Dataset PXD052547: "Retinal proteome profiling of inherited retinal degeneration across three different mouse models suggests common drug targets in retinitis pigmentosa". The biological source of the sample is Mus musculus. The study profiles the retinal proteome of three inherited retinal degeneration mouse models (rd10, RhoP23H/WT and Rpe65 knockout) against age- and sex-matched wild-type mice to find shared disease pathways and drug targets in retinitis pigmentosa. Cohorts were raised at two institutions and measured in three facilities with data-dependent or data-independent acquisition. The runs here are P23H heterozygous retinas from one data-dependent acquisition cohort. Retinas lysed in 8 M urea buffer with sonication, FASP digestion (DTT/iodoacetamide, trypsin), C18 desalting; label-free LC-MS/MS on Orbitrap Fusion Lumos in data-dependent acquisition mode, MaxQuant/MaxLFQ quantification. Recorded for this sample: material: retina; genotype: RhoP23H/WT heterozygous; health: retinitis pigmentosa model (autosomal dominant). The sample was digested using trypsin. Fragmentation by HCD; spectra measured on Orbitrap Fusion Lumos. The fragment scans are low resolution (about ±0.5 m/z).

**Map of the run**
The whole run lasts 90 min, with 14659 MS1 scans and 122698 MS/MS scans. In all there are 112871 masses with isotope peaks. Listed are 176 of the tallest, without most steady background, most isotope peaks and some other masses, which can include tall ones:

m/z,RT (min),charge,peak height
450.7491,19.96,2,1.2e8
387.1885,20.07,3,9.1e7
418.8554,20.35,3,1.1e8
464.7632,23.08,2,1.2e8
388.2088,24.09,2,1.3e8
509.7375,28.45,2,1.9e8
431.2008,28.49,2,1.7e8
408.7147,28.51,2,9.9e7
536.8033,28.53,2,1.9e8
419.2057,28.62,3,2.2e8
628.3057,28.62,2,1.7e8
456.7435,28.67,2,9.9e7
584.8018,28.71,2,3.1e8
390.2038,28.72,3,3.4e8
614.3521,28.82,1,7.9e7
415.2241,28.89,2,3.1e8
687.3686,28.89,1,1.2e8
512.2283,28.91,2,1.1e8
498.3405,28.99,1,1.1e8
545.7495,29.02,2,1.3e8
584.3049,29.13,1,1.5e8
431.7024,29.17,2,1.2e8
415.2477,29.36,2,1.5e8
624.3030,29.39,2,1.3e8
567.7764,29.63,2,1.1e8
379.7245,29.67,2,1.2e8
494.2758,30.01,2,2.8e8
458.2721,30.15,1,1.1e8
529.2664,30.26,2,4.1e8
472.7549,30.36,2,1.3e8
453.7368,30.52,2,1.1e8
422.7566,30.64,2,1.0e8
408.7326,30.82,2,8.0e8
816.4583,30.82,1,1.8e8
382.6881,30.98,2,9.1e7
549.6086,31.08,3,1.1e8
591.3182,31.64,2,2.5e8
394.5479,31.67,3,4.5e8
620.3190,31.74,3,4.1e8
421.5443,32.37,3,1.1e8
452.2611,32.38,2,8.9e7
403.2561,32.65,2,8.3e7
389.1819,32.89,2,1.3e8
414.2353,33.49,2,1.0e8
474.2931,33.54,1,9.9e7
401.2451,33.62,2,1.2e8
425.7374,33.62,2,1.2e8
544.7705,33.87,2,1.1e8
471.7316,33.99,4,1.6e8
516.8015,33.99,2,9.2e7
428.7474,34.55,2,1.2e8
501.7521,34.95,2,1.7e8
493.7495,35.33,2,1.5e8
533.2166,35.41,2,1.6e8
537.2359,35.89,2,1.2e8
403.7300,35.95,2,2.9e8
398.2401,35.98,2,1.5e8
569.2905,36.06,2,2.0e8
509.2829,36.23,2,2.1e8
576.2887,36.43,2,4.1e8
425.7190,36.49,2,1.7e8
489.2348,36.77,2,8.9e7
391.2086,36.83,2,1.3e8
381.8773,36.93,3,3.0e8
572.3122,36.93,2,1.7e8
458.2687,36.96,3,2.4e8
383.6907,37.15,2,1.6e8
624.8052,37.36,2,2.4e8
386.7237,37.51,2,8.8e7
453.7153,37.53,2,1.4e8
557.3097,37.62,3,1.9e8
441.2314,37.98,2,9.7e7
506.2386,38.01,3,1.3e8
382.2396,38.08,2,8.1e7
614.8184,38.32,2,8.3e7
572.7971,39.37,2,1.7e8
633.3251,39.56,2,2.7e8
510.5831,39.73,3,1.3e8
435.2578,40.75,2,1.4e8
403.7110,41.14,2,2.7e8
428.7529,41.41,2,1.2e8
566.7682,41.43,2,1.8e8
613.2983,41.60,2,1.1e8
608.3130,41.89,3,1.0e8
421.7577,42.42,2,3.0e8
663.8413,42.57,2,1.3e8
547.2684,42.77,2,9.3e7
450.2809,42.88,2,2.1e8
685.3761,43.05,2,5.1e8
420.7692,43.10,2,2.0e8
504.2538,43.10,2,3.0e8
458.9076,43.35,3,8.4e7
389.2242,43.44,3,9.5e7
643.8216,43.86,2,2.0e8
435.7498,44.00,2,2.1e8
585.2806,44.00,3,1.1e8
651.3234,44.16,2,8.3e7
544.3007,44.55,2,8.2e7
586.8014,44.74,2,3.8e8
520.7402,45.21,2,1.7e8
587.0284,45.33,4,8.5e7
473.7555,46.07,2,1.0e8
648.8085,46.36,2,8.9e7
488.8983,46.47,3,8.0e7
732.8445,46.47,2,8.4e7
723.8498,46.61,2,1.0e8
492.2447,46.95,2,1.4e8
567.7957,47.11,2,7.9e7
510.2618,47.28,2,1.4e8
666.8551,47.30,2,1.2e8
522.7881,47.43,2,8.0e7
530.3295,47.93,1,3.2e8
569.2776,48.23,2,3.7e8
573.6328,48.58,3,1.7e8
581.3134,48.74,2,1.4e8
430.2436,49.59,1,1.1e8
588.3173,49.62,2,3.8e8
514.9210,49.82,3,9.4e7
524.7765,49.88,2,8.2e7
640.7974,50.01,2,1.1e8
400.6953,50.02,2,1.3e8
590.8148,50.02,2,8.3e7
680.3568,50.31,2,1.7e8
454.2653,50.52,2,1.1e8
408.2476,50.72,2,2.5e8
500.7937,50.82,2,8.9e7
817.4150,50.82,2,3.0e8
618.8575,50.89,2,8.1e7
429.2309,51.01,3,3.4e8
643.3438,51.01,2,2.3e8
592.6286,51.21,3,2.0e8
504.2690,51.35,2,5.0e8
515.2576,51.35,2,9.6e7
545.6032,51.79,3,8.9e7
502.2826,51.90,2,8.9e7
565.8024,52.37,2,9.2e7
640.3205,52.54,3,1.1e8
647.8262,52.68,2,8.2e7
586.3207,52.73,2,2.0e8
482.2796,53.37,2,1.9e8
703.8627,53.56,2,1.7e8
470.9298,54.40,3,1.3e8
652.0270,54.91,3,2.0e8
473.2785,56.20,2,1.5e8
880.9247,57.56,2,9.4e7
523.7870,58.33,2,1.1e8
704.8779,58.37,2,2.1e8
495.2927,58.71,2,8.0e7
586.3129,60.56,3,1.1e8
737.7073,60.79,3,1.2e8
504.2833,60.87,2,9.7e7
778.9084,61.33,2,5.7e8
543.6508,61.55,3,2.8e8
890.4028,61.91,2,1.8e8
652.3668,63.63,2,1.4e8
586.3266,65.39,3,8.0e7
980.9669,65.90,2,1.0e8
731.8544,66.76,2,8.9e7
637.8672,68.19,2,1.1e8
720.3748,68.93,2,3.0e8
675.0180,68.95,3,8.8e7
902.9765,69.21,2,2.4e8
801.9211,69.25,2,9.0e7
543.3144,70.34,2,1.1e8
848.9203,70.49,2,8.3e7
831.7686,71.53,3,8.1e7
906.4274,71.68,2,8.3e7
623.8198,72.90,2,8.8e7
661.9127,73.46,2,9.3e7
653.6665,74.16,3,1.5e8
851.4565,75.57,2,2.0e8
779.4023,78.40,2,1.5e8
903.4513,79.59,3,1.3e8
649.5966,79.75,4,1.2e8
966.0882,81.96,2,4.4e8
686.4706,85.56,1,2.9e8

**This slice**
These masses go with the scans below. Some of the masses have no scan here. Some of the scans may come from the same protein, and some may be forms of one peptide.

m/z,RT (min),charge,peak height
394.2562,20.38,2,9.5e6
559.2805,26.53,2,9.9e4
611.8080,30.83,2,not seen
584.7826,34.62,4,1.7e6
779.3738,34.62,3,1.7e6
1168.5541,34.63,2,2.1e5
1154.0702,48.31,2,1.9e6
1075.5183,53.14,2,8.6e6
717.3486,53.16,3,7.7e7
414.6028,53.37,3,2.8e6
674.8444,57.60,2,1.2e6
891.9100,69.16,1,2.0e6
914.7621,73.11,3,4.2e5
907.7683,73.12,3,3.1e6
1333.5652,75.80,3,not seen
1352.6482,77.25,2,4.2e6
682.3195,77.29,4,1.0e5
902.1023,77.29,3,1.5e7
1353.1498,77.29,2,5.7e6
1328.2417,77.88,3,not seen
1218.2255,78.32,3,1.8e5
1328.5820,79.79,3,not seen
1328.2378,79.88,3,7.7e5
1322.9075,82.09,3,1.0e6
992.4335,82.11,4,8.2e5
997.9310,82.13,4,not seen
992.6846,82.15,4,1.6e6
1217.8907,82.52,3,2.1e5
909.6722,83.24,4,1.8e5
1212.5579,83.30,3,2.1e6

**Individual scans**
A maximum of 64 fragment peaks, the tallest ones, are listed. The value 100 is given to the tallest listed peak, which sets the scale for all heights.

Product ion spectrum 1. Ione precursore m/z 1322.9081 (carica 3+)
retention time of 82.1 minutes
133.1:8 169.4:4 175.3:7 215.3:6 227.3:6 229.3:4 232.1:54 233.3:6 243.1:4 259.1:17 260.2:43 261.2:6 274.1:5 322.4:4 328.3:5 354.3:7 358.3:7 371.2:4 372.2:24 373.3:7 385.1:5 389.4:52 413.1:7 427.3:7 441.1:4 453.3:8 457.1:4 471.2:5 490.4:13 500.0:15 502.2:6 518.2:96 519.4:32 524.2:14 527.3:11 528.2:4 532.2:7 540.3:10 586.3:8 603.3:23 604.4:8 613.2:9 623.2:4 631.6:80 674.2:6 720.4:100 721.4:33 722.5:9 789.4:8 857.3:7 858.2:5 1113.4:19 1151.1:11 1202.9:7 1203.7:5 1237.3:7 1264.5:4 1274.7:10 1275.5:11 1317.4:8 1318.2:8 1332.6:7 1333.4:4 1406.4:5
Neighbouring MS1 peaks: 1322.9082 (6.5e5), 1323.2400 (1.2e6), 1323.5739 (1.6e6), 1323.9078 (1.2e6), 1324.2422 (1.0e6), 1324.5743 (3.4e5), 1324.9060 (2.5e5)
Candidates:
1) C(cam)VEELPEWNFDGSSTFQSEGSNSDMYLHPVAMFR (highly likely, 90%)
Protein: Glutamine synthetase (Glul, P15105)
Fragment matches: a1 (133.1), y1 (175.3), y3++ (227.3), a2 (232.1), b2 (260.2), y2 (322.4), b3-H2O (371.2), b3-NH3 (372.2), b3-NH3 isotope (373.3), b3 (389.4), y3 (453.3), a4 (490.4), b4 (518.2), y4 (524.2), a5 (603.3), b5-H2O (613.2), y5 (623.2), b5 (631.6), y6 (720.4), y6 isotope (721.4), y21++ (1202.9), y10 (1264.5), y23++ (1274.7)

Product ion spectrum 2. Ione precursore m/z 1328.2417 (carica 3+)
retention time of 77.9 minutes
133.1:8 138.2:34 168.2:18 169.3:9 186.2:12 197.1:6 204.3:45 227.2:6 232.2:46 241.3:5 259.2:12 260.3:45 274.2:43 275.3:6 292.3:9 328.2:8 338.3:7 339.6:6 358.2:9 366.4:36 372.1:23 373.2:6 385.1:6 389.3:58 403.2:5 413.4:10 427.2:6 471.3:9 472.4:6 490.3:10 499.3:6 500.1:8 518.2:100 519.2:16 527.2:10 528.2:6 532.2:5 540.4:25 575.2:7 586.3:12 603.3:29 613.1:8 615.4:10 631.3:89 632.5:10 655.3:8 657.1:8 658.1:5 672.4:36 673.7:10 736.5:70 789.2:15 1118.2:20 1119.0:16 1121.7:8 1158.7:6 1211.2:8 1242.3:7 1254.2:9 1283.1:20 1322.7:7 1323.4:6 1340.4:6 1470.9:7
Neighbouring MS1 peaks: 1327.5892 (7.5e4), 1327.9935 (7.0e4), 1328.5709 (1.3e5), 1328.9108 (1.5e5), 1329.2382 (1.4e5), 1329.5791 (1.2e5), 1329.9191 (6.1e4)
Compared with scan 1, this peptide measures about 16.00 Da heavier. The peaks in common include scan 1's b2, b3, b4 and b5. Shifted by that mass, divided by the ion's charge: that scan's y4 to 540.4, y6 to 736.5, y23++ to 1283.1.
Candidates:
1) C(cam)VEELPEWNFDGSSTFQSEGSNSDMYLHPVAM(ox)FR (highly likely, 90%)
Protein: Glutamine synthetase (Glul, P15105)
Fragment matches: a1 (133.1), a2 (232.2), b2 (260.3), b3 (389.3), a4 (490.3), b4 (518.2), b4 isotope (519.2), y4 (540.4), a5 (603.3), b5 (631.3), y6 (736.5), y22++ (1254.2), y23++ (1283.1), y24++ (1340.4), y26++ (1470.9)

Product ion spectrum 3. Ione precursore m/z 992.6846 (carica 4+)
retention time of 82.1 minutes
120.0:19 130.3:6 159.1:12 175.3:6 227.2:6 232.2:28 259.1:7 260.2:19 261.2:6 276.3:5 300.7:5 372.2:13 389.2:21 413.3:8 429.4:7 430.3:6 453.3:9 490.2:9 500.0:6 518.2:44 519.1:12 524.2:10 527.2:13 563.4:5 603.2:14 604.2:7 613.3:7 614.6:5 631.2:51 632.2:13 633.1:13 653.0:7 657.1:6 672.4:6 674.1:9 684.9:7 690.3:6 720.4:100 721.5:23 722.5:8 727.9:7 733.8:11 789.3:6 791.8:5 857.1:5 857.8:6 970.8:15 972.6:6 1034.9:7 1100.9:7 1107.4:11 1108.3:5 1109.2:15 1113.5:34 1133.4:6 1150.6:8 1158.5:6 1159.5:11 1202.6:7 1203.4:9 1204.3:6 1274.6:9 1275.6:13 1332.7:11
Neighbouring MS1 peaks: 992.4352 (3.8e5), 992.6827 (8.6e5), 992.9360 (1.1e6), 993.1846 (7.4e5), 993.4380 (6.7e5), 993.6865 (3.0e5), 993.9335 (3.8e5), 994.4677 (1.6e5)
Candidates:
1) C(cam)VEELPEWNFDGSSTFQSEGSNSDMYLHPVAMFR isolated at M+1 (about even, 60%)
2) C(cam)VEELPEWN(deam)FDGSSTFQSEGSNSDMYLHPVAMFR (less likely, 20%)
3) C(cam)VEELPEWNFDGSSTFQSEGSN(deam)SDMYLHPVAMFR (less likely, 5%)
Protein: Glutamine synthetase (Glul, P15105)
Fragment matches for the first candidate: immonium F (120.0), immonium W (159.1), y1 (175.3), y3++ (227.2), a2 (232.2), b2 (260.2), b3 (389.2), y3 (453.3), a4 (490.2), b4 (518.2), b4 isotope (519.1), y4 (524.2), b5-H2O (613.3), b5 (631.2), b5 isotope (632.2), y6 (720.4), y6 isotope (721.5), y17++ or y8 (970.8), y18++ (1034.9), y9 (1133.4), y21++ (1202.6), y23++ (1274.6)

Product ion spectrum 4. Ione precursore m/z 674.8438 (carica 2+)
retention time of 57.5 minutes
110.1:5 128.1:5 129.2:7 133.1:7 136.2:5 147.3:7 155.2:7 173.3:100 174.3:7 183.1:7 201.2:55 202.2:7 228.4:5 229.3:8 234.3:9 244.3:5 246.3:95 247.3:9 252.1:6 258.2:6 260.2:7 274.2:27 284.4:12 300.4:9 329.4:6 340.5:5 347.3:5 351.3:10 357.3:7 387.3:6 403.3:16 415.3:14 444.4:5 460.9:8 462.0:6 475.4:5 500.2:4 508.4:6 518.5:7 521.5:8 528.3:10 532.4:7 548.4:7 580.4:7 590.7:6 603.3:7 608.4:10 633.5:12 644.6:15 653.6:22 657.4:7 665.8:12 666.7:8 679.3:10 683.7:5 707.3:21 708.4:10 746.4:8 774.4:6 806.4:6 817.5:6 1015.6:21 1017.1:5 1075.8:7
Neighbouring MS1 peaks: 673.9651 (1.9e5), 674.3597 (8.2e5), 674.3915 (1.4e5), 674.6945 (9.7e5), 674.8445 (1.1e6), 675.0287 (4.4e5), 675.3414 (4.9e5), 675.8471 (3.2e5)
Candidates:
1) C(cam)IEEAIDK(carb)LSK (highly likely, 90%)
Protein: Glutamine synthetase (Glul, P15105)
Fragment matches: y1-H2O (129.2), a1 (133.1), y1 (147.3), y2 (234.3), a2 (246.3), b2 (274.2), y3-H2O (329.4), y3 (347.3), b3 (403.3), y4 (518.5), b4 (532.4), b5 (603.3), y5 (633.5), prec-H2O++ (665.8), y6 (746.4), y7 (817.5), y9 (1075.8)

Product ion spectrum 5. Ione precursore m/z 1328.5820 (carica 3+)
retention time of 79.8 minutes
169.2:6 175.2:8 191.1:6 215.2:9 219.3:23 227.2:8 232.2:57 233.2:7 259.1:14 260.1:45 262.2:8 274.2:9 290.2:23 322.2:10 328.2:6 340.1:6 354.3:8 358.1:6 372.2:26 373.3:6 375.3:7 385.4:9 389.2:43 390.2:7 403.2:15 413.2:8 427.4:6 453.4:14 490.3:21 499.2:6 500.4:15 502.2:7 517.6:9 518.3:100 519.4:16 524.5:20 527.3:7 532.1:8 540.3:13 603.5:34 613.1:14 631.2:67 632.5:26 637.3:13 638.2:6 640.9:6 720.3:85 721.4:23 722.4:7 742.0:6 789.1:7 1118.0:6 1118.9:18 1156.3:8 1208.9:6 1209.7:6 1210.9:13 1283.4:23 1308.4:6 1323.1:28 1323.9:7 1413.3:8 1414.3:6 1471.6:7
Candidates:
1) C(cam)VEELPEWNFDGSSTFQSEGSNSDM(ox)YLHPVAMFR isolated at M+1 (less likely, 35%)
2) C(cam)VEELPEWNFDGSSTFQSEGSN(deam)SDM(ox)YLHPVAMFR (less likely, 30%)
3) C(cam)VEELPEWNFDGSSTFQ(deam)SEGSNSDM(ox)YLHPVAMFR (less likely, 15%)
Protein: Glutamine synthetase (Glul, P15105), if the peptide is right
Fragment matches for the first candidate: y1 (175.2), y3++ (227.2), a2 (232.2), b2 (260.1), y2 (322.2), b3 (389.2), b3 isotope (390.2), y3 (453.4), a4 (490.3), b4 (518.3), b4 isotope (519.4), y4 (524.5), b5 (631.2), y10++ (640.9), y6 (720.3), y6 isotope (721.4), y12++ (742.0), y30+++ (1156.3), y21++ (1210.9)

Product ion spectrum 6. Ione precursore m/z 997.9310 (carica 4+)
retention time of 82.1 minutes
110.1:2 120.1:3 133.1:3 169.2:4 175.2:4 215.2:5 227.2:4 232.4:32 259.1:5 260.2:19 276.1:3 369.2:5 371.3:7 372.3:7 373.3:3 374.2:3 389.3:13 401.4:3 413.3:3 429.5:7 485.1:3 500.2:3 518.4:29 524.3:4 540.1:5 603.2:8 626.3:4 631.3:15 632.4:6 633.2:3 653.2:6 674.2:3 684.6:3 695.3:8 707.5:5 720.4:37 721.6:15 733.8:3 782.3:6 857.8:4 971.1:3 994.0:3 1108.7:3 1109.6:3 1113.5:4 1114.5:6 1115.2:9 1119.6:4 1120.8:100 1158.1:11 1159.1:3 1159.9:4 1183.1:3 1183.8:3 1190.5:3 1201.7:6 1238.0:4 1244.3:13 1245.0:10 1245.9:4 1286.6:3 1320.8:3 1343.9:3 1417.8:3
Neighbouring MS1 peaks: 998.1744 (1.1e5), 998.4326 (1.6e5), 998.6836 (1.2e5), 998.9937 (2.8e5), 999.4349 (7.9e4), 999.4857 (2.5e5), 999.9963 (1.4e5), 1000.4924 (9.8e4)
Candidates:
1) C(cam)VEELPEWNFDGSSTFQSEGSNSDMYLHPVAMFR, carrying a sodium ion in place of a proton (+21.982 Da) at an undetermined site (about even, 40%)
Protein: Glutamine synthetase (Glul, P15105), if the peptide is right
Fragment matches: immonium H (110.1), immonium F (120.1), a1 (133.1), y1 (175.2), y3++ (227.2), b2 (260.2), b3-H2O (371.3), b3 (389.3), b4-H2O (500.2), b4 (518.4), y4 (524.3), a5 (603.2), b5 (631.3), b5 isotope (632.4), y6 (720.4), y6 isotope (721.6), y17++ (971.1), y19++ (1108.7), y30+++ (1158.1), y32+++ (1244.3), b10-H2O (1286.6)

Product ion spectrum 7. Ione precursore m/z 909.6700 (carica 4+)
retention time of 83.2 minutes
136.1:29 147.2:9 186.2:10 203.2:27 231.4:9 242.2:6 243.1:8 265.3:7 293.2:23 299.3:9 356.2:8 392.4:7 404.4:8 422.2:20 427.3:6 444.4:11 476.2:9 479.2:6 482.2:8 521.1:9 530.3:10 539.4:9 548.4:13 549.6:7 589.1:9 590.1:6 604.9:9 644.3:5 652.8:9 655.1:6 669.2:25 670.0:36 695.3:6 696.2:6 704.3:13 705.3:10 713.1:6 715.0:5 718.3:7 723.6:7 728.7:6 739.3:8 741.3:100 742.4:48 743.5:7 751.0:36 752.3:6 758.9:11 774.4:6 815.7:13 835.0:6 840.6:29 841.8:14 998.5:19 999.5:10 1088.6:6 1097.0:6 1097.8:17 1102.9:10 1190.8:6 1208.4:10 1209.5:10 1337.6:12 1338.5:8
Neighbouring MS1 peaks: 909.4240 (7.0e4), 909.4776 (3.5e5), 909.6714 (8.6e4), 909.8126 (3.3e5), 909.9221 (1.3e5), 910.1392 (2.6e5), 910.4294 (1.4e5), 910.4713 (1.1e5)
Candidates:
1) MVDEDQDEEEEKDSILGQLQNLQNMDLDTIK (almost certain, 99%)
Protein: Complexin-4 (Cplx4, Q80WM3)
Fragment matches: y1 (147.2), a2 (203.2), b2 (231.4), y2-H2O (242.2), y2-NH3 (243.1), y4 (476.2), y9++ (539.4), y11++ (652.8), y6 (704.3), b6 (718.3), b12++ (739.3), b14++ (840.6), y28+++ (1097.8), b19++ (1102.9), y10 (1190.8), y21++ (1208.4), y23++ (1337.6)

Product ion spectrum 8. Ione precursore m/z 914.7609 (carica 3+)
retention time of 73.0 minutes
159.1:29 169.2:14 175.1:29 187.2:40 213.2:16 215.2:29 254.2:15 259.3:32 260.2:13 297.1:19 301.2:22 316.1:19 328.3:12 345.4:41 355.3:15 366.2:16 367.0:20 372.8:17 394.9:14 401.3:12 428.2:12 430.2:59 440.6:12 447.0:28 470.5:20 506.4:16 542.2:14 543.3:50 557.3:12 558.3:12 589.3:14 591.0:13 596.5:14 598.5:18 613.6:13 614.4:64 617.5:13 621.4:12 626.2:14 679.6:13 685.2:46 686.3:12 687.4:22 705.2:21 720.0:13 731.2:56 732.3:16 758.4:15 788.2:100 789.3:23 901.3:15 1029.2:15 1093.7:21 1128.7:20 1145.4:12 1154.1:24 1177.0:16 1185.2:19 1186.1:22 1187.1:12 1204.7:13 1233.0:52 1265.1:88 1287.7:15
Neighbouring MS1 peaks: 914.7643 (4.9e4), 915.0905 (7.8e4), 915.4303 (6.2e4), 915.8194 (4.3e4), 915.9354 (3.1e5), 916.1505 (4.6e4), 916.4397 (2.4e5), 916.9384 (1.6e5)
Candidates:
1) ITGTNAEVM(ox)PAQWEFQIGPC(cam)EGIR with a sodium ion in place of a proton (+21.982 Da); the site is not settled (about even, 40%)
Protein: Glutamine synthetase (Glul, P15105), if the peptide is right
Fragment matches: immonium W (159.1), y1 (175.1), a2 or b4++ (187.2), b2 (215.2), y3 (345.4), y6++ (366.2), y7++ (394.9), b12++ (626.2), y6 (731.2), y6 isotope (732.3), y7 (788.2), y7 isotope (789.3), y8 (901.3), y19++ (1128.7), y11-H2O (1287.7)

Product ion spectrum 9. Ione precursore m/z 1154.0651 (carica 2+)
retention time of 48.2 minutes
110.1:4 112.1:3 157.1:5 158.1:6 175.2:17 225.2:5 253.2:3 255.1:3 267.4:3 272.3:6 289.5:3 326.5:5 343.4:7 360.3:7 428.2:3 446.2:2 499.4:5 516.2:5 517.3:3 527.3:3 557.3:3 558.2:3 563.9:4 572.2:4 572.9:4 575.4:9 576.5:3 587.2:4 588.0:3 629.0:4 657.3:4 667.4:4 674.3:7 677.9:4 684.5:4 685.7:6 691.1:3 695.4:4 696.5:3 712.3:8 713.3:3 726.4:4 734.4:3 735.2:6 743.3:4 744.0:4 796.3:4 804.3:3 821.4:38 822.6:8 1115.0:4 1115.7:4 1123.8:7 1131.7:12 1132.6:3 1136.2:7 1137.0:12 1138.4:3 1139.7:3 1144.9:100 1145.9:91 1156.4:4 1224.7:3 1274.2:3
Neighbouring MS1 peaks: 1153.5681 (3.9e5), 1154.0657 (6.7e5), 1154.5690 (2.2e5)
Candidates:
1) RLTGFHETSNINDFSAGVANR isolated at M+1 (about even, 60%)
2) RLTGFHETSN(deam)INDFSAGVANR (less likely, 25%)
Protein: Glutamine synthetase (Glul, P15105)
Fragment matches for the first candidate: immonium H (110.1), y1-H2O (157.1), y1-NH3 (158.1), y1 (175.2), b2-NH3 (253.2), y3 (360.3), b4 (428.2), y5 (516.2), b5-H2O (557.3), b5-NH3 (558.2), b5 (575.4), b5 isotope (576.5), y6 (587.2), y7-NH3 (657.3), y7 (674.3), b6-NH3 (695.4), b6 (712.3), b6 isotope (713.3), y8 (821.4), y8 isotope (822.6), prec-H2O++ (1144.9)

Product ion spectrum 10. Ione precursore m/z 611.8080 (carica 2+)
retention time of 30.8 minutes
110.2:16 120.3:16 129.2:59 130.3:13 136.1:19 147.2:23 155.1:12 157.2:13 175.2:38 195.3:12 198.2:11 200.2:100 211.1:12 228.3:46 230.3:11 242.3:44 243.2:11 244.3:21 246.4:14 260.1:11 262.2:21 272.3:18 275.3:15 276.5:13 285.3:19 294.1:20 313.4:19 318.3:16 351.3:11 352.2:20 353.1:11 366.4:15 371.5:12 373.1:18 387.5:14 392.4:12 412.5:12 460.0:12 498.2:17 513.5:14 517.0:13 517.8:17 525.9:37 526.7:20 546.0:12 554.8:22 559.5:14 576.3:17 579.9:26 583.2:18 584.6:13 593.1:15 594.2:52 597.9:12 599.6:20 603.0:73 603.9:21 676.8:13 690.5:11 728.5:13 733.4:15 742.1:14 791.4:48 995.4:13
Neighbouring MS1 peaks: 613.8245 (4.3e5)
Candidates:
1) NLGFGGGSEEKK (almost certain, 99%)
Protein: Complexin-4 (Cplx4, Q80WM3)
Fragment matches: immonium F (120.3), y1-H2O (129.2), y1 (147.2), a2 (200.2), b2-NH3 (211.1), b2 (228.3), y2 (275.3), b3 (285.3), y11++ (554.8), prec-H2O++ (603.0), b8 (690.5), y8 (791.4), y10 (995.4)

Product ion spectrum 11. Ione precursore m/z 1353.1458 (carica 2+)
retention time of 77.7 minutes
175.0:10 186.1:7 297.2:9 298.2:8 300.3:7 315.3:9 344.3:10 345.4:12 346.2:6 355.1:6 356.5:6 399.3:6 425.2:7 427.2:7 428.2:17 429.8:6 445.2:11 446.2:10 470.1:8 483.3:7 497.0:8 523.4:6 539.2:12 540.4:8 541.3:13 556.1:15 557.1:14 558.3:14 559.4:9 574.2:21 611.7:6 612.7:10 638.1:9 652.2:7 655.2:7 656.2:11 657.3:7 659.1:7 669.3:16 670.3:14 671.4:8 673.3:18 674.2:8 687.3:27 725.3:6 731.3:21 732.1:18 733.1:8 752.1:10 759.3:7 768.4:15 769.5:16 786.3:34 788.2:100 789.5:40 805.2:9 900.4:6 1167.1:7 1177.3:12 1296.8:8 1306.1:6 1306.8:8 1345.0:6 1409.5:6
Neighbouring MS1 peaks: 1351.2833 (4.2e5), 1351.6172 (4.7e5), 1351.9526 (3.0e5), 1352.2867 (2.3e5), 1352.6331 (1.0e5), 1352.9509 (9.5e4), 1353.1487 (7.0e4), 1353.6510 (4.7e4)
Candidates:
1) ITGTNAEVMPAQWEFQ(deam)IGPC(cam)EGIR (more likely than not, 65%)
2) ITGTNAEVMPAQWEFQIGPC(cam)EGIR isolated at M+1 (less likely, 15%)
A deamidated peptide is hard to tell from a heavier isotope of the unmodified one.
Protein: Glutamine synthetase (Glul, P15105), if the peptide is right
Fragment matches for the first candidate: y1 (175.0), b4-H2O (355.1), b5-NH3 (470.1), b6-NH3 (541.3), b6 (558.3), b7-H2O (669.3), b7 (687.3), y6 (731.3), b8-H2O (768.4), b8 (786.3), y7 (788.2), b9-NH3 (900.4), y20++ (1167.1), y23++ (1296.8)

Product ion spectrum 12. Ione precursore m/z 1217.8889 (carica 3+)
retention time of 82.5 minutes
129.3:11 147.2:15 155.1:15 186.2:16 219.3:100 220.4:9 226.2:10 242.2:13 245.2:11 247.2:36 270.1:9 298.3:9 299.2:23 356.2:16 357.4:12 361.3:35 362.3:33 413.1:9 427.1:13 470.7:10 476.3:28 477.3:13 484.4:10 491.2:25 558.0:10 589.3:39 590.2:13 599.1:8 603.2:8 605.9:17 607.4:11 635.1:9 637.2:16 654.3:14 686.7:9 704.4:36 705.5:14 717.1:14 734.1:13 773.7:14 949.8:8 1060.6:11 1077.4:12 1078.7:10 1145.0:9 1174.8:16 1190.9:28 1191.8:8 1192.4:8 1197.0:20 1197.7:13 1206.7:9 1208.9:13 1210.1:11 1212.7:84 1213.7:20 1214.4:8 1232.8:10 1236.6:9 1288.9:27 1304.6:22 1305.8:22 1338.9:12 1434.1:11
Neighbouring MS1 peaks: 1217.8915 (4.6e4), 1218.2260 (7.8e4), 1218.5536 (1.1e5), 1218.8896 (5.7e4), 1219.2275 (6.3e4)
Relative to scan 7, this peptide measures about 15.99 Da heavier. Recurring here: that scan's y1, y4, y6 and y21++. Shifted by that mass: scan 7's b2 to 247.2, b6 to 734.1.
Candidates:
1) M(ox)VDEDQDEEEEKDSILGQLQNLQNMDLDTIK (almost certain, 99%)
Protein: Complexin-4 (Cplx4, Q80WM3)
Fragment matches: y1 (147.2), a2 (219.3), y2-H2O (242.2), b2 (247.2), y3 (361.3), y4 (476.3), b4 (491.2), y5 (589.3), y5 isotope (590.2), y6 (704.4), y6 isotope (705.5), y12++ or b6-NH3 (717.1), b6 (734.1), y9-NH3 (1060.6), y9 (1077.4), b20++ (1174.8), y21++ (1208.9), b10 (1236.6), y11 (1304.6), y11 isotope (1305.8)

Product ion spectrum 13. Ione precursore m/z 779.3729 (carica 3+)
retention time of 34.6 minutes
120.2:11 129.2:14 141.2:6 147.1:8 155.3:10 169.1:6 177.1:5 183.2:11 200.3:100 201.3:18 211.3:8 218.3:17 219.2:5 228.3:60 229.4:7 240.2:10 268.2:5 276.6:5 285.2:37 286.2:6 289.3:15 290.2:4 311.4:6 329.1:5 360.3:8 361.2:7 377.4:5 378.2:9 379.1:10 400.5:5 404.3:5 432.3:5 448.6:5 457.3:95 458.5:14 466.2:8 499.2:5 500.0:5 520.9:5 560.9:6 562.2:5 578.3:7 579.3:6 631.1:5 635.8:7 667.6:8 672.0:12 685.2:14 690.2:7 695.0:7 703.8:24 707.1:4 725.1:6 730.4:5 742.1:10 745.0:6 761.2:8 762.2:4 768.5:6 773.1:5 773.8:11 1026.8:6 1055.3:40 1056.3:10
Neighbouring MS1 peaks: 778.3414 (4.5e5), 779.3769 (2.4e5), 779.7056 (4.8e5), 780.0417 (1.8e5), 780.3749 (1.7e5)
Relative to scan 10, the neutral mass is about 1113.50 Da heavier. Recurring here: that scan's b2, b3 and y1.
Candidates:
1) NLGFGGGSEEKKEEGGTSDPAAAK (almost certain, 99%)
Protein: Complexin-4 (Cplx4, Q80WM3)
Fragment matches: immonium F (120.2), y1-H2O (129.2), y1 (147.1), a2 or y2-H2O (200.3), y2 (218.3), b2 (228.3), b3-NH3 (268.2), b3 (285.2), y3 (289.3), y4 (360.3), a4 (404.3), b4 (432.3), y5 (457.3), y5 isotope (458.5), y13++ (631.1), b13++ (667.6), y14++ (695.0), y22+++ (703.8), prec-H2O+++ (773.8), y21++ (1026.8), y22++ (1055.3)

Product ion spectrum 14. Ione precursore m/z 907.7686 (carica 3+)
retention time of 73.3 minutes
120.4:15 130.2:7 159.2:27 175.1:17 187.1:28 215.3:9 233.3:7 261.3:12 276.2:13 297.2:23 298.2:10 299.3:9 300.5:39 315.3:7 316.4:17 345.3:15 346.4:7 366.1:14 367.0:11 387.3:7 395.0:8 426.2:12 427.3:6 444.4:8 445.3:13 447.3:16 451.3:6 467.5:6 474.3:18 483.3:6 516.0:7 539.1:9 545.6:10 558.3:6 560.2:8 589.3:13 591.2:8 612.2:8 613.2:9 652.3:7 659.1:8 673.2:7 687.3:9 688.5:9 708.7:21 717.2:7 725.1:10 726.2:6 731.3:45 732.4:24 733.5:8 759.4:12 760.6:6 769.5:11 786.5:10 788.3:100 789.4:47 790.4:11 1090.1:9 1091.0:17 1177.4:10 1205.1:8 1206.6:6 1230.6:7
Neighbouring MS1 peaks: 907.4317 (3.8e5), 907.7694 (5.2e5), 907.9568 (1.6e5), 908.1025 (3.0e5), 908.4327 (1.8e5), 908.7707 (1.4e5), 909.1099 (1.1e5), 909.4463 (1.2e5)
Candidates:
1) ITGTNAEVM(ox)PAQWEFQIGPC(cam)EGIR isolated at M+1 (more likely than not, 75%)
2) ITGTNAEVM(ox)PAQWEFQ(deam)IGPC(cam)EGIR (less likely, 10%)
A deamidated peptide is hard to tell from a heavier isotope of the unmodified one.
Protein: Glutamine synthetase (Glul, P15105)
Fragment matches for the first candidate: immonium W (159.2), y1 (175.1), a2 or b4++ (187.1), b2 (215.3), y3 (345.3), y6++ (366.1), y7++ (395.0), y8++ (451.3), y4 (474.3), b6 (558.3), b7 (687.3), b13++ (708.7), y6 (731.3), y6 isotope (732.4), b8 (786.5), y7 (788.3), y7 isotope (789.4)

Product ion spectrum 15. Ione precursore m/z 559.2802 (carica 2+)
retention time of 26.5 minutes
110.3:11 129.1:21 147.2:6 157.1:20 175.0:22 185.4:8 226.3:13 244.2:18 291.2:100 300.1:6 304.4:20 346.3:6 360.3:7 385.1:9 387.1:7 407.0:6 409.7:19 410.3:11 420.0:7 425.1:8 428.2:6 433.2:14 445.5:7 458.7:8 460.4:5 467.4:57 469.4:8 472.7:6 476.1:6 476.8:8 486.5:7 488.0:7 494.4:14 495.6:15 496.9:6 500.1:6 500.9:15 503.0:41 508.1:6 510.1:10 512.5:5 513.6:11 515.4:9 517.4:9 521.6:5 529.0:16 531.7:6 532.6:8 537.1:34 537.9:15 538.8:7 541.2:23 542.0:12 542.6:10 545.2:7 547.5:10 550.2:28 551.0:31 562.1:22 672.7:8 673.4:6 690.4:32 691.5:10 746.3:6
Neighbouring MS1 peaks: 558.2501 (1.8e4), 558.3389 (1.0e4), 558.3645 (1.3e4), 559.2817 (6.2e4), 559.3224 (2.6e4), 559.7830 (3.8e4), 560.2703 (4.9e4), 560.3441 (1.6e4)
Candidates:
1) LADKQEEER (almost certain, 99%)
Protein: Aryl-hydrocarbon-interacting protein-like 1 (Aipl1, Q924K1)
Fragment matches: a2 or y1-H2O (157.1), y1 (175.0), b3 (300.1), y6++ (409.7), b4 (428.2), y3 (433.2), y7++ (467.4), y8++ (503.0), y4-NH3 (545.2), prec-H2O++ (550.2), y4 (562.1), y5 (690.4), y5 isotope (691.5)

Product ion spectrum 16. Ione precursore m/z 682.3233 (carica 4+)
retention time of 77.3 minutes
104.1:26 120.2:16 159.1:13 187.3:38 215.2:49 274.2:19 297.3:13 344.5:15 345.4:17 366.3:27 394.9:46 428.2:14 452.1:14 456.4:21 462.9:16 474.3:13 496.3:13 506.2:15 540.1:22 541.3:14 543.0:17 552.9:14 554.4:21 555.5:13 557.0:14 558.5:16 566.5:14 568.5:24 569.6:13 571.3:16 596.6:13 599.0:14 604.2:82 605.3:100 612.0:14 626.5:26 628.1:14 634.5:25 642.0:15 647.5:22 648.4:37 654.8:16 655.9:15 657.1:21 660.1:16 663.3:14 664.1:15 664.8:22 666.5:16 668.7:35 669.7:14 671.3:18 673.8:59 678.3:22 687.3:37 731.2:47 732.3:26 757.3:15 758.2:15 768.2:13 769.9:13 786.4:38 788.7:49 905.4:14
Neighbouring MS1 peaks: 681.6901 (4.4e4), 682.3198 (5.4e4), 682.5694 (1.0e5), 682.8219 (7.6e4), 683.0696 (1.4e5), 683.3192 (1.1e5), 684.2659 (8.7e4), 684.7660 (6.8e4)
Candidates:
1) ITGTNAEVMPAQWEFQIGPC(cam)EGIR with a sodium ion in place of a proton (+21.982 Da); the site is not settled (highly likely, 90%)
Protein: Glutamine synthetase (Glul, P15105)
Fragment matches: immonium M (104.1), immonium F (120.2), immonium W (159.1), a2 or b4++ (187.3), b2 (215.2), y3 (345.4), y7++ (394.9), y4 (474.3), b7 (687.3), y6 (731.2), y6 isotope (732.3), y12++ (757.3), b8 (786.4), y15++ (905.4)

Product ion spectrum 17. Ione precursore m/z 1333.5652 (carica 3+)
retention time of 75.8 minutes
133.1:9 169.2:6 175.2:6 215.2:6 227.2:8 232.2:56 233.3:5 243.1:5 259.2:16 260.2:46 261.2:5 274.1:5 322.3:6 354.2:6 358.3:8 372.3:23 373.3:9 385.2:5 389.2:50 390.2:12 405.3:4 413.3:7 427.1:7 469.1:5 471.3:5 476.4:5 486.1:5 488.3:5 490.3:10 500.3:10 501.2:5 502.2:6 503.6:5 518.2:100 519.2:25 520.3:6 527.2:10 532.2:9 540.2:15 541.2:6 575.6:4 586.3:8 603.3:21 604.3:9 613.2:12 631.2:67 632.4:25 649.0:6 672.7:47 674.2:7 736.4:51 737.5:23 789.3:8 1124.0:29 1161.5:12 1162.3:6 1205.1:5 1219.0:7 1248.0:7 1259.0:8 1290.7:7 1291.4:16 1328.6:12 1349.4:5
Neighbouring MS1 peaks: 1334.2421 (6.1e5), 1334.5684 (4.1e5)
Relative to scan 2, the neutral mass is about 15.97 Da heavier. Shared peaks include that scan's b2, b3, b4, b5, y4 and y6. Shifted by that mass, divided by the ion's charge: that scan's y23++ to 1290.7.
Candidates:
1) C(cam)VEELPEWNFDGSSTFQSEGSNSDM(ox)YLHPVAM(ox)FR (highly likely, 90%)
Protein: Glutamine synthetase (Glul, P15105)
Fragment matches: a1 (133.1), y1 (175.2), a2 (232.2), b2 (260.2), y2 (322.3), b3 (389.2), b3 isotope (390.2), a4 (490.3), b4 (518.2), b4 isotope (519.2), y4 (540.2), y4 isotope (541.2), a5 (603.3), b5-H2O (613.2), b5 (631.2), b5 isotope (632.4), y10++ (649.0), y6 (736.4), y6 isotope (737.5), y30+++ (1161.5), y23++ (1290.7)

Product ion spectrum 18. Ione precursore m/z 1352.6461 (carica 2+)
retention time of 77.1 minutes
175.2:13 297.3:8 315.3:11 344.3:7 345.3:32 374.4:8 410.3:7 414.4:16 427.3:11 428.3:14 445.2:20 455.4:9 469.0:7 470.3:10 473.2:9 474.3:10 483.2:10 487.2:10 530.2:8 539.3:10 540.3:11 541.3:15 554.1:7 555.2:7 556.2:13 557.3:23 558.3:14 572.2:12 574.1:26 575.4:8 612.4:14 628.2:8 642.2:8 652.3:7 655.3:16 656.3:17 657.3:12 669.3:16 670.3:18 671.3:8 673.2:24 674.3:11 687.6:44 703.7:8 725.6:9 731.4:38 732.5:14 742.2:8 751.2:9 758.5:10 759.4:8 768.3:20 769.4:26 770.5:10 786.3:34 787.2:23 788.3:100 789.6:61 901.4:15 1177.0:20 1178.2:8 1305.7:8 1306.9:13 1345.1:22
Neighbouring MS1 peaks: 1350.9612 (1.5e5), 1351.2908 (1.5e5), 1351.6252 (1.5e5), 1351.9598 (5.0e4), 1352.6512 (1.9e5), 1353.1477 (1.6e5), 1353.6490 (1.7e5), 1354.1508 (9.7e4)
Compared with scan 16, the neutral mass is about 21.99 Da lighter. The peaks in common include scan 16's b7, b8, y3, y4 and y6.
Candidates:
1) ITGTNAEVMPAQWEFQIGPC(cam)EGIR (almost certain, 99%)
Protein: Glutamine synthetase (Glul, P15105)
Fragment matches: y1 (175.2), y3 (345.3), b5-NH3 (470.3), y4 (474.3), b5 (487.2), a6 (530.2), b6-H2O (540.3), b6-NH3 (541.3), b7-H2O (669.3), b7-NH3 (670.3), b7-NH3 isotope (671.3), b7 (687.6), y6 (731.4), y6 isotope (732.5), a8 (758.5), b8-H2O (768.3), b8-NH3 (769.4), b8-NH3 isotope (770.5), b8 (786.3), y7 (788.3), y8 (901.4), y11 (1305.7)

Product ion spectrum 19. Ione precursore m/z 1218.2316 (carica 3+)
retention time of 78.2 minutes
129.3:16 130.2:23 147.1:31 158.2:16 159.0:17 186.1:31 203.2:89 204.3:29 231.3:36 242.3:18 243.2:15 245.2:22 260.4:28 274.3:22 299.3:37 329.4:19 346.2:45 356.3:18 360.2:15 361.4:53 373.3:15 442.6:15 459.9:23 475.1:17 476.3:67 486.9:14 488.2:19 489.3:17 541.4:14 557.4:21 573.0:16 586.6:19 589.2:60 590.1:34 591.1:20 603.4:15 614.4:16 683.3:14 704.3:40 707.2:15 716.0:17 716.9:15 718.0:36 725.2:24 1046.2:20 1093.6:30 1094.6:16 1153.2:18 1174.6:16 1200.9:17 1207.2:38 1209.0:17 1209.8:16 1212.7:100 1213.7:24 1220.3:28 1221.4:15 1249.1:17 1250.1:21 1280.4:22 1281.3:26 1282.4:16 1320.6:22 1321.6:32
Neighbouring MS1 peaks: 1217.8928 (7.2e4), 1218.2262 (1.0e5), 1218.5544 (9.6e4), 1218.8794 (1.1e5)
Candidates:
1) MVDEDQDEEEEKDSILGQLQNLQNM(ox)DLDTIK isolated at M+1 (more likely than not, 80%)
Protein: Complexin-4 (Cplx4, Q80WM3), if the peptide is right
Fragment matches: y1 (147.1), a2 (203.2), b2 (231.3), y2-H2O (242.3), y2 (260.4), b3 (346.2), y3 (361.4), b4 (475.1), y4 (476.3), y5 (589.2), y6 (704.3), b18++ (1046.2), y9 (1093.6), y9 isotope (1094.6), y30+++ (1174.6), b10 (1220.3), b10 isotope (1221.4), b22++ (1280.4), y22++ (1281.3), y11 (1320.6)

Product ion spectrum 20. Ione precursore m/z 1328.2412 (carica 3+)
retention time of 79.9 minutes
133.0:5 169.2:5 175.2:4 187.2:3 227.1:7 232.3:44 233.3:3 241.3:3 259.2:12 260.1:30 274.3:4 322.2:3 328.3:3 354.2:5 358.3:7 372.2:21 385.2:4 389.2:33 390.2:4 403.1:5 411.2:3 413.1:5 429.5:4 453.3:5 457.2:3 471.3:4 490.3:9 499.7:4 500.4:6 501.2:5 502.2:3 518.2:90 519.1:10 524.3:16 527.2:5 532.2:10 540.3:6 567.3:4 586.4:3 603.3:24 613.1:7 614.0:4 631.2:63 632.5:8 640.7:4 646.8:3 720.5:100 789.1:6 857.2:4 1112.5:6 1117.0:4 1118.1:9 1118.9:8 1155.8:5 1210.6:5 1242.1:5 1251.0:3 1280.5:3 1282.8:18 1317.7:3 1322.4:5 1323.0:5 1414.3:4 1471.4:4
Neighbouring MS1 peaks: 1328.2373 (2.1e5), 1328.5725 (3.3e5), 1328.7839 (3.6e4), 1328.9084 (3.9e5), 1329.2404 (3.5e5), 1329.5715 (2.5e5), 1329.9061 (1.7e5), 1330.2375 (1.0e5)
Same precursor as scan 2, but 2 min later. A modification may sit on another residue here, which would move the fragments between the two sites. The peaks in common include that scan's b2, b3, b4, b5 and y23++.
Candidates:
1) C(cam)VEELPEWNFDGSSTFQSEGSNSDM(ox)YLHPVAMFR (highly likely, 90%)
Protein: Glutamine synthetase (Glul, P15105)
Fragment matches: a1 (133.0), y1 (175.2), y3++ (227.1), a2 (232.3), b2 (260.1), y2 (322.2), b3-NH3 (372.2), b3 (389.2), b3 isotope (390.2), y3 (453.3), a4 (490.3), b4 (518.2), b4 isotope (519.1), y4 (524.3), y9++ (567.3), a5 (603.3), b5 (631.2), y6 (720.5), y29+++ (1118.1), y21++ (1210.6), b22++ (1251.0), y23++ (1282.8)

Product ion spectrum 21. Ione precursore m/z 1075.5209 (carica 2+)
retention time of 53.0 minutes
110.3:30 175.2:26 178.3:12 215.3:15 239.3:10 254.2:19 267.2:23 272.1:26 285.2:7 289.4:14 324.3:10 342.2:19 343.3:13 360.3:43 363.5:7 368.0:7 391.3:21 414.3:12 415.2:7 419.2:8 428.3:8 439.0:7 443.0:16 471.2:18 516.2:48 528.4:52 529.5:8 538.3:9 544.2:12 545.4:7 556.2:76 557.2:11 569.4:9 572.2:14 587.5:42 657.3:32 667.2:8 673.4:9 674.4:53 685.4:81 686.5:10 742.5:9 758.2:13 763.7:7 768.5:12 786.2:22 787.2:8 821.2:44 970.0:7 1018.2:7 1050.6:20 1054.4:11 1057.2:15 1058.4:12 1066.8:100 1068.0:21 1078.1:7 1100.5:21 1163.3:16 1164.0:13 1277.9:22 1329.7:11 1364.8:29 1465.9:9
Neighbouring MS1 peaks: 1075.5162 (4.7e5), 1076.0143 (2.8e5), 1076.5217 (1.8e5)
Candidates:
1) LTGFHETSNINDFSAGVANR (almost certain, 99%)
Protein: Glutamine synthetase (Glul, P15105)
Fragment matches: immonium H (110.3), y1 (175.2), b2 (215.3), b3-H2O (254.2), b3 or y2-NH3 (272.1), y2 (289.4), y3-H2O (342.2), y3 (360.3), a4 (391.3), b4 (419.2), y5 (516.2), a5 (528.4), b5-H2O (538.3), b5 (556.2), b5 isotope (557.2), y6-H2O (569.4), y6 (587.5), a6 or y7-NH3 (657.3), b6-H2O (667.2), y7 (674.4), b6 (685.4), b6 isotope (686.5), b7-H2O (768.5), b7 (786.2), b7 isotope (787.2), y8 (821.2), y10 (1050.6), prec-H2O++ (1066.8), b10 (1100.5), y12 (1277.9), b12 (1329.7), y13 (1364.8), y14 (1465.9)

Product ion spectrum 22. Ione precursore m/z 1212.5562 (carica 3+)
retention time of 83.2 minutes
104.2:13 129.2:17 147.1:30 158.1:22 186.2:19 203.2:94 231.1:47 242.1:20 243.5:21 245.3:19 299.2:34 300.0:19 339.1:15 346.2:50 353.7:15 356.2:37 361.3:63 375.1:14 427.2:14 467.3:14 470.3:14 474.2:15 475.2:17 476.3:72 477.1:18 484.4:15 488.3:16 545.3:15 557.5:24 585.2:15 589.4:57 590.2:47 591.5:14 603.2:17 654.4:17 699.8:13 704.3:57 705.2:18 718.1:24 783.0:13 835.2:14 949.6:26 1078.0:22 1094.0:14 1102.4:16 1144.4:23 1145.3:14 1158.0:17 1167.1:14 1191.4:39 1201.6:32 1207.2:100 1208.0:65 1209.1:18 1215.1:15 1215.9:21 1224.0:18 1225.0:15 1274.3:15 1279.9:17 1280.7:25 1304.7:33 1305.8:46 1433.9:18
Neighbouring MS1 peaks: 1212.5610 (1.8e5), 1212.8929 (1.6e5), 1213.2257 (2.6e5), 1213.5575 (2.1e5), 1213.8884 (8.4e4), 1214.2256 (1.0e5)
Same neutral mass as scan 7, at another charge and at about the same time. Recurring here: that scan's b2, b6, y1, y4 and y6.
Candidates:
1) MVDEDQDEEEEKDSILGQLQNLQNMDLDTIK (almost certain, 98%)
Protein: Complexin-4 (Cplx4, Q80WM3)
Fragment matches: y1-H2O (129.2), y1 (147.1), a2 (203.2), b2 (231.1), y2-H2O (242.1), b3 (346.2), y3 (361.3), b4 (475.2), y4 (476.3), y4 isotope (477.1), y5 (589.4), y6 (704.3), y6 isotope (705.2), b6 (718.1), y8 (949.6), b19-NH3++ or b19-H2O++ (1094.0), b19++ (1102.4), y20++ (1144.4), b20-NH3++ or b20-H2O++ (1158.0), y11 (1304.7)

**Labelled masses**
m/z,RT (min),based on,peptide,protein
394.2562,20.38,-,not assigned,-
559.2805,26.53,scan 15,LADKQEEER,Aipl1
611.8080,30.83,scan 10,NLGFGGGSEEKK,Cplx4
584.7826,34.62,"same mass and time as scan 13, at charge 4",NLGFGGGSEEKKEEGGTSDPAAAK,Cplx4
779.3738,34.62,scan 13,NLGFGGGSEEKKEEGGTSDPAAAK,Cplx4
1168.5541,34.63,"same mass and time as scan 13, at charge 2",NLGFGGGSEEKKEEGGTSDPAAAK,Cplx4
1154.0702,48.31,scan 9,RLTGFHETSNINDFSAGVANR isolated at M+1 (modification uncertain),Glul
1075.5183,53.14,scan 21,LTGFHETSNINDFSAGVANR,Glul
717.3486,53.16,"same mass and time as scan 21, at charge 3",LTGFHETSNINDFSAGVANR,Glul
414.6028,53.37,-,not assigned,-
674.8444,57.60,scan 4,C(cam)IEEAIDK(carb)LSK,Glul
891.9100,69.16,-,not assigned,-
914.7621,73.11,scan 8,ITGTNAEVM(ox)PAQWEFQIGPC(cam)EGIR with a sodium ion in place of a proton (+21.982 Da); the site is not settled (only a guess),"Glul, if the peptide is right"
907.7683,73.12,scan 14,ITGTNAEVM(ox)PAQWEFQIGPC(cam)EGIR isolated at M+1 (uncertain),Glul
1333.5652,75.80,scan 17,C(cam)VEELPEWNFDGSSTFQSEGSNSDM(ox)YLHPVAM(ox)FR,Glul
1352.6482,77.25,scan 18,ITGTNAEVMPAQWEFQIGPC(cam)EGIR,Glul
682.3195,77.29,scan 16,ITGTNAEVMPAQWEFQIGPC(cam)EGIR with a sodium ion in place of a proton (+21.982 Da); the site is not settled,Glul
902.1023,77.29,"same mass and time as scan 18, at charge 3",ITGTNAEVMPAQWEFQIGPC(cam)EGIR,Glul
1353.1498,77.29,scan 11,ITGTNAEVMPAQWEFQ(deam)IGPC(cam)EGIR (uncertain),"Glul, if the peptide is right"
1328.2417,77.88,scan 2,C(cam)VEELPEWNFDGSSTFQSEGSNSDMYLHPVAM(ox)FR,Glul
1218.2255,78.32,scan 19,MVDEDQDEEEEKDSILGQLQNLQNM(ox)DLDTIK isolated at M+1 (uncertain),"Cplx4, if the peptide is right"
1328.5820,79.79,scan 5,C(cam)VEELPEWNFDGSSTFQSEGSNSDM(ox)YLHPVAMFR isolated at M+1 (only a guess),"Glul, if the peptide is right"
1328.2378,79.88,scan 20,C(cam)VEELPEWNFDGSSTFQSEGSNSDM(ox)YLHPVAMFR,Glul
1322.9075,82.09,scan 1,C(cam)VEELPEWNFDGSSTFQSEGSNSDMYLHPVAMFR,Glul
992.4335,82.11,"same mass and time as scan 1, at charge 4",C(cam)VEELPEWNFDGSSTFQSEGSNSDMYLHPVAMFR,Glul
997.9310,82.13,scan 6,"C(cam)VEELPEWNFDGSSTFQSEGSNSDMYLHPVAMFR and a sodium ion in place of a proton (+21.982 Da), position not fixed by the fragments (only a guess)","Glul, if the peptide is right"
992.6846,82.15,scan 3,C(cam)VEELPEWNFDGSSTFQSEGSNSDMYLHPVAMFR isolated at M+1 (modification uncertain),Glul
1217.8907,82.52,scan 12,M(ox)VDEDQDEEEEKDSILGQLQNLQNMDLDTIK,Cplx4
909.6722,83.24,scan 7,MVDEDQDEEEEKDSILGQLQNLQNMDLDTIK,Cplx4
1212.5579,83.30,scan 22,MVDEDQDEEEEKDSILGQLQNLQNMDLDTIK,Cplx4

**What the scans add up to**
- Scans 1, 2, 3, 4, 9, 14, 16, 17, 18, 20 and 21: 5 peptides of Glutamine synthetase (Glul, P15105). These scans cover residues 53-86, 190-213, 269-279 and 299-319 of its 373 residues. Scans 5, 6, 8 and 11 may belong here too.
- Scans 7, 10, 12, 13 and 22: 3 peptides of Complexin-4 (Cplx4, Q80WM3). These scans cover residues 15-38 and 109-139 of its 160 residues. Scan 19 may belong here too.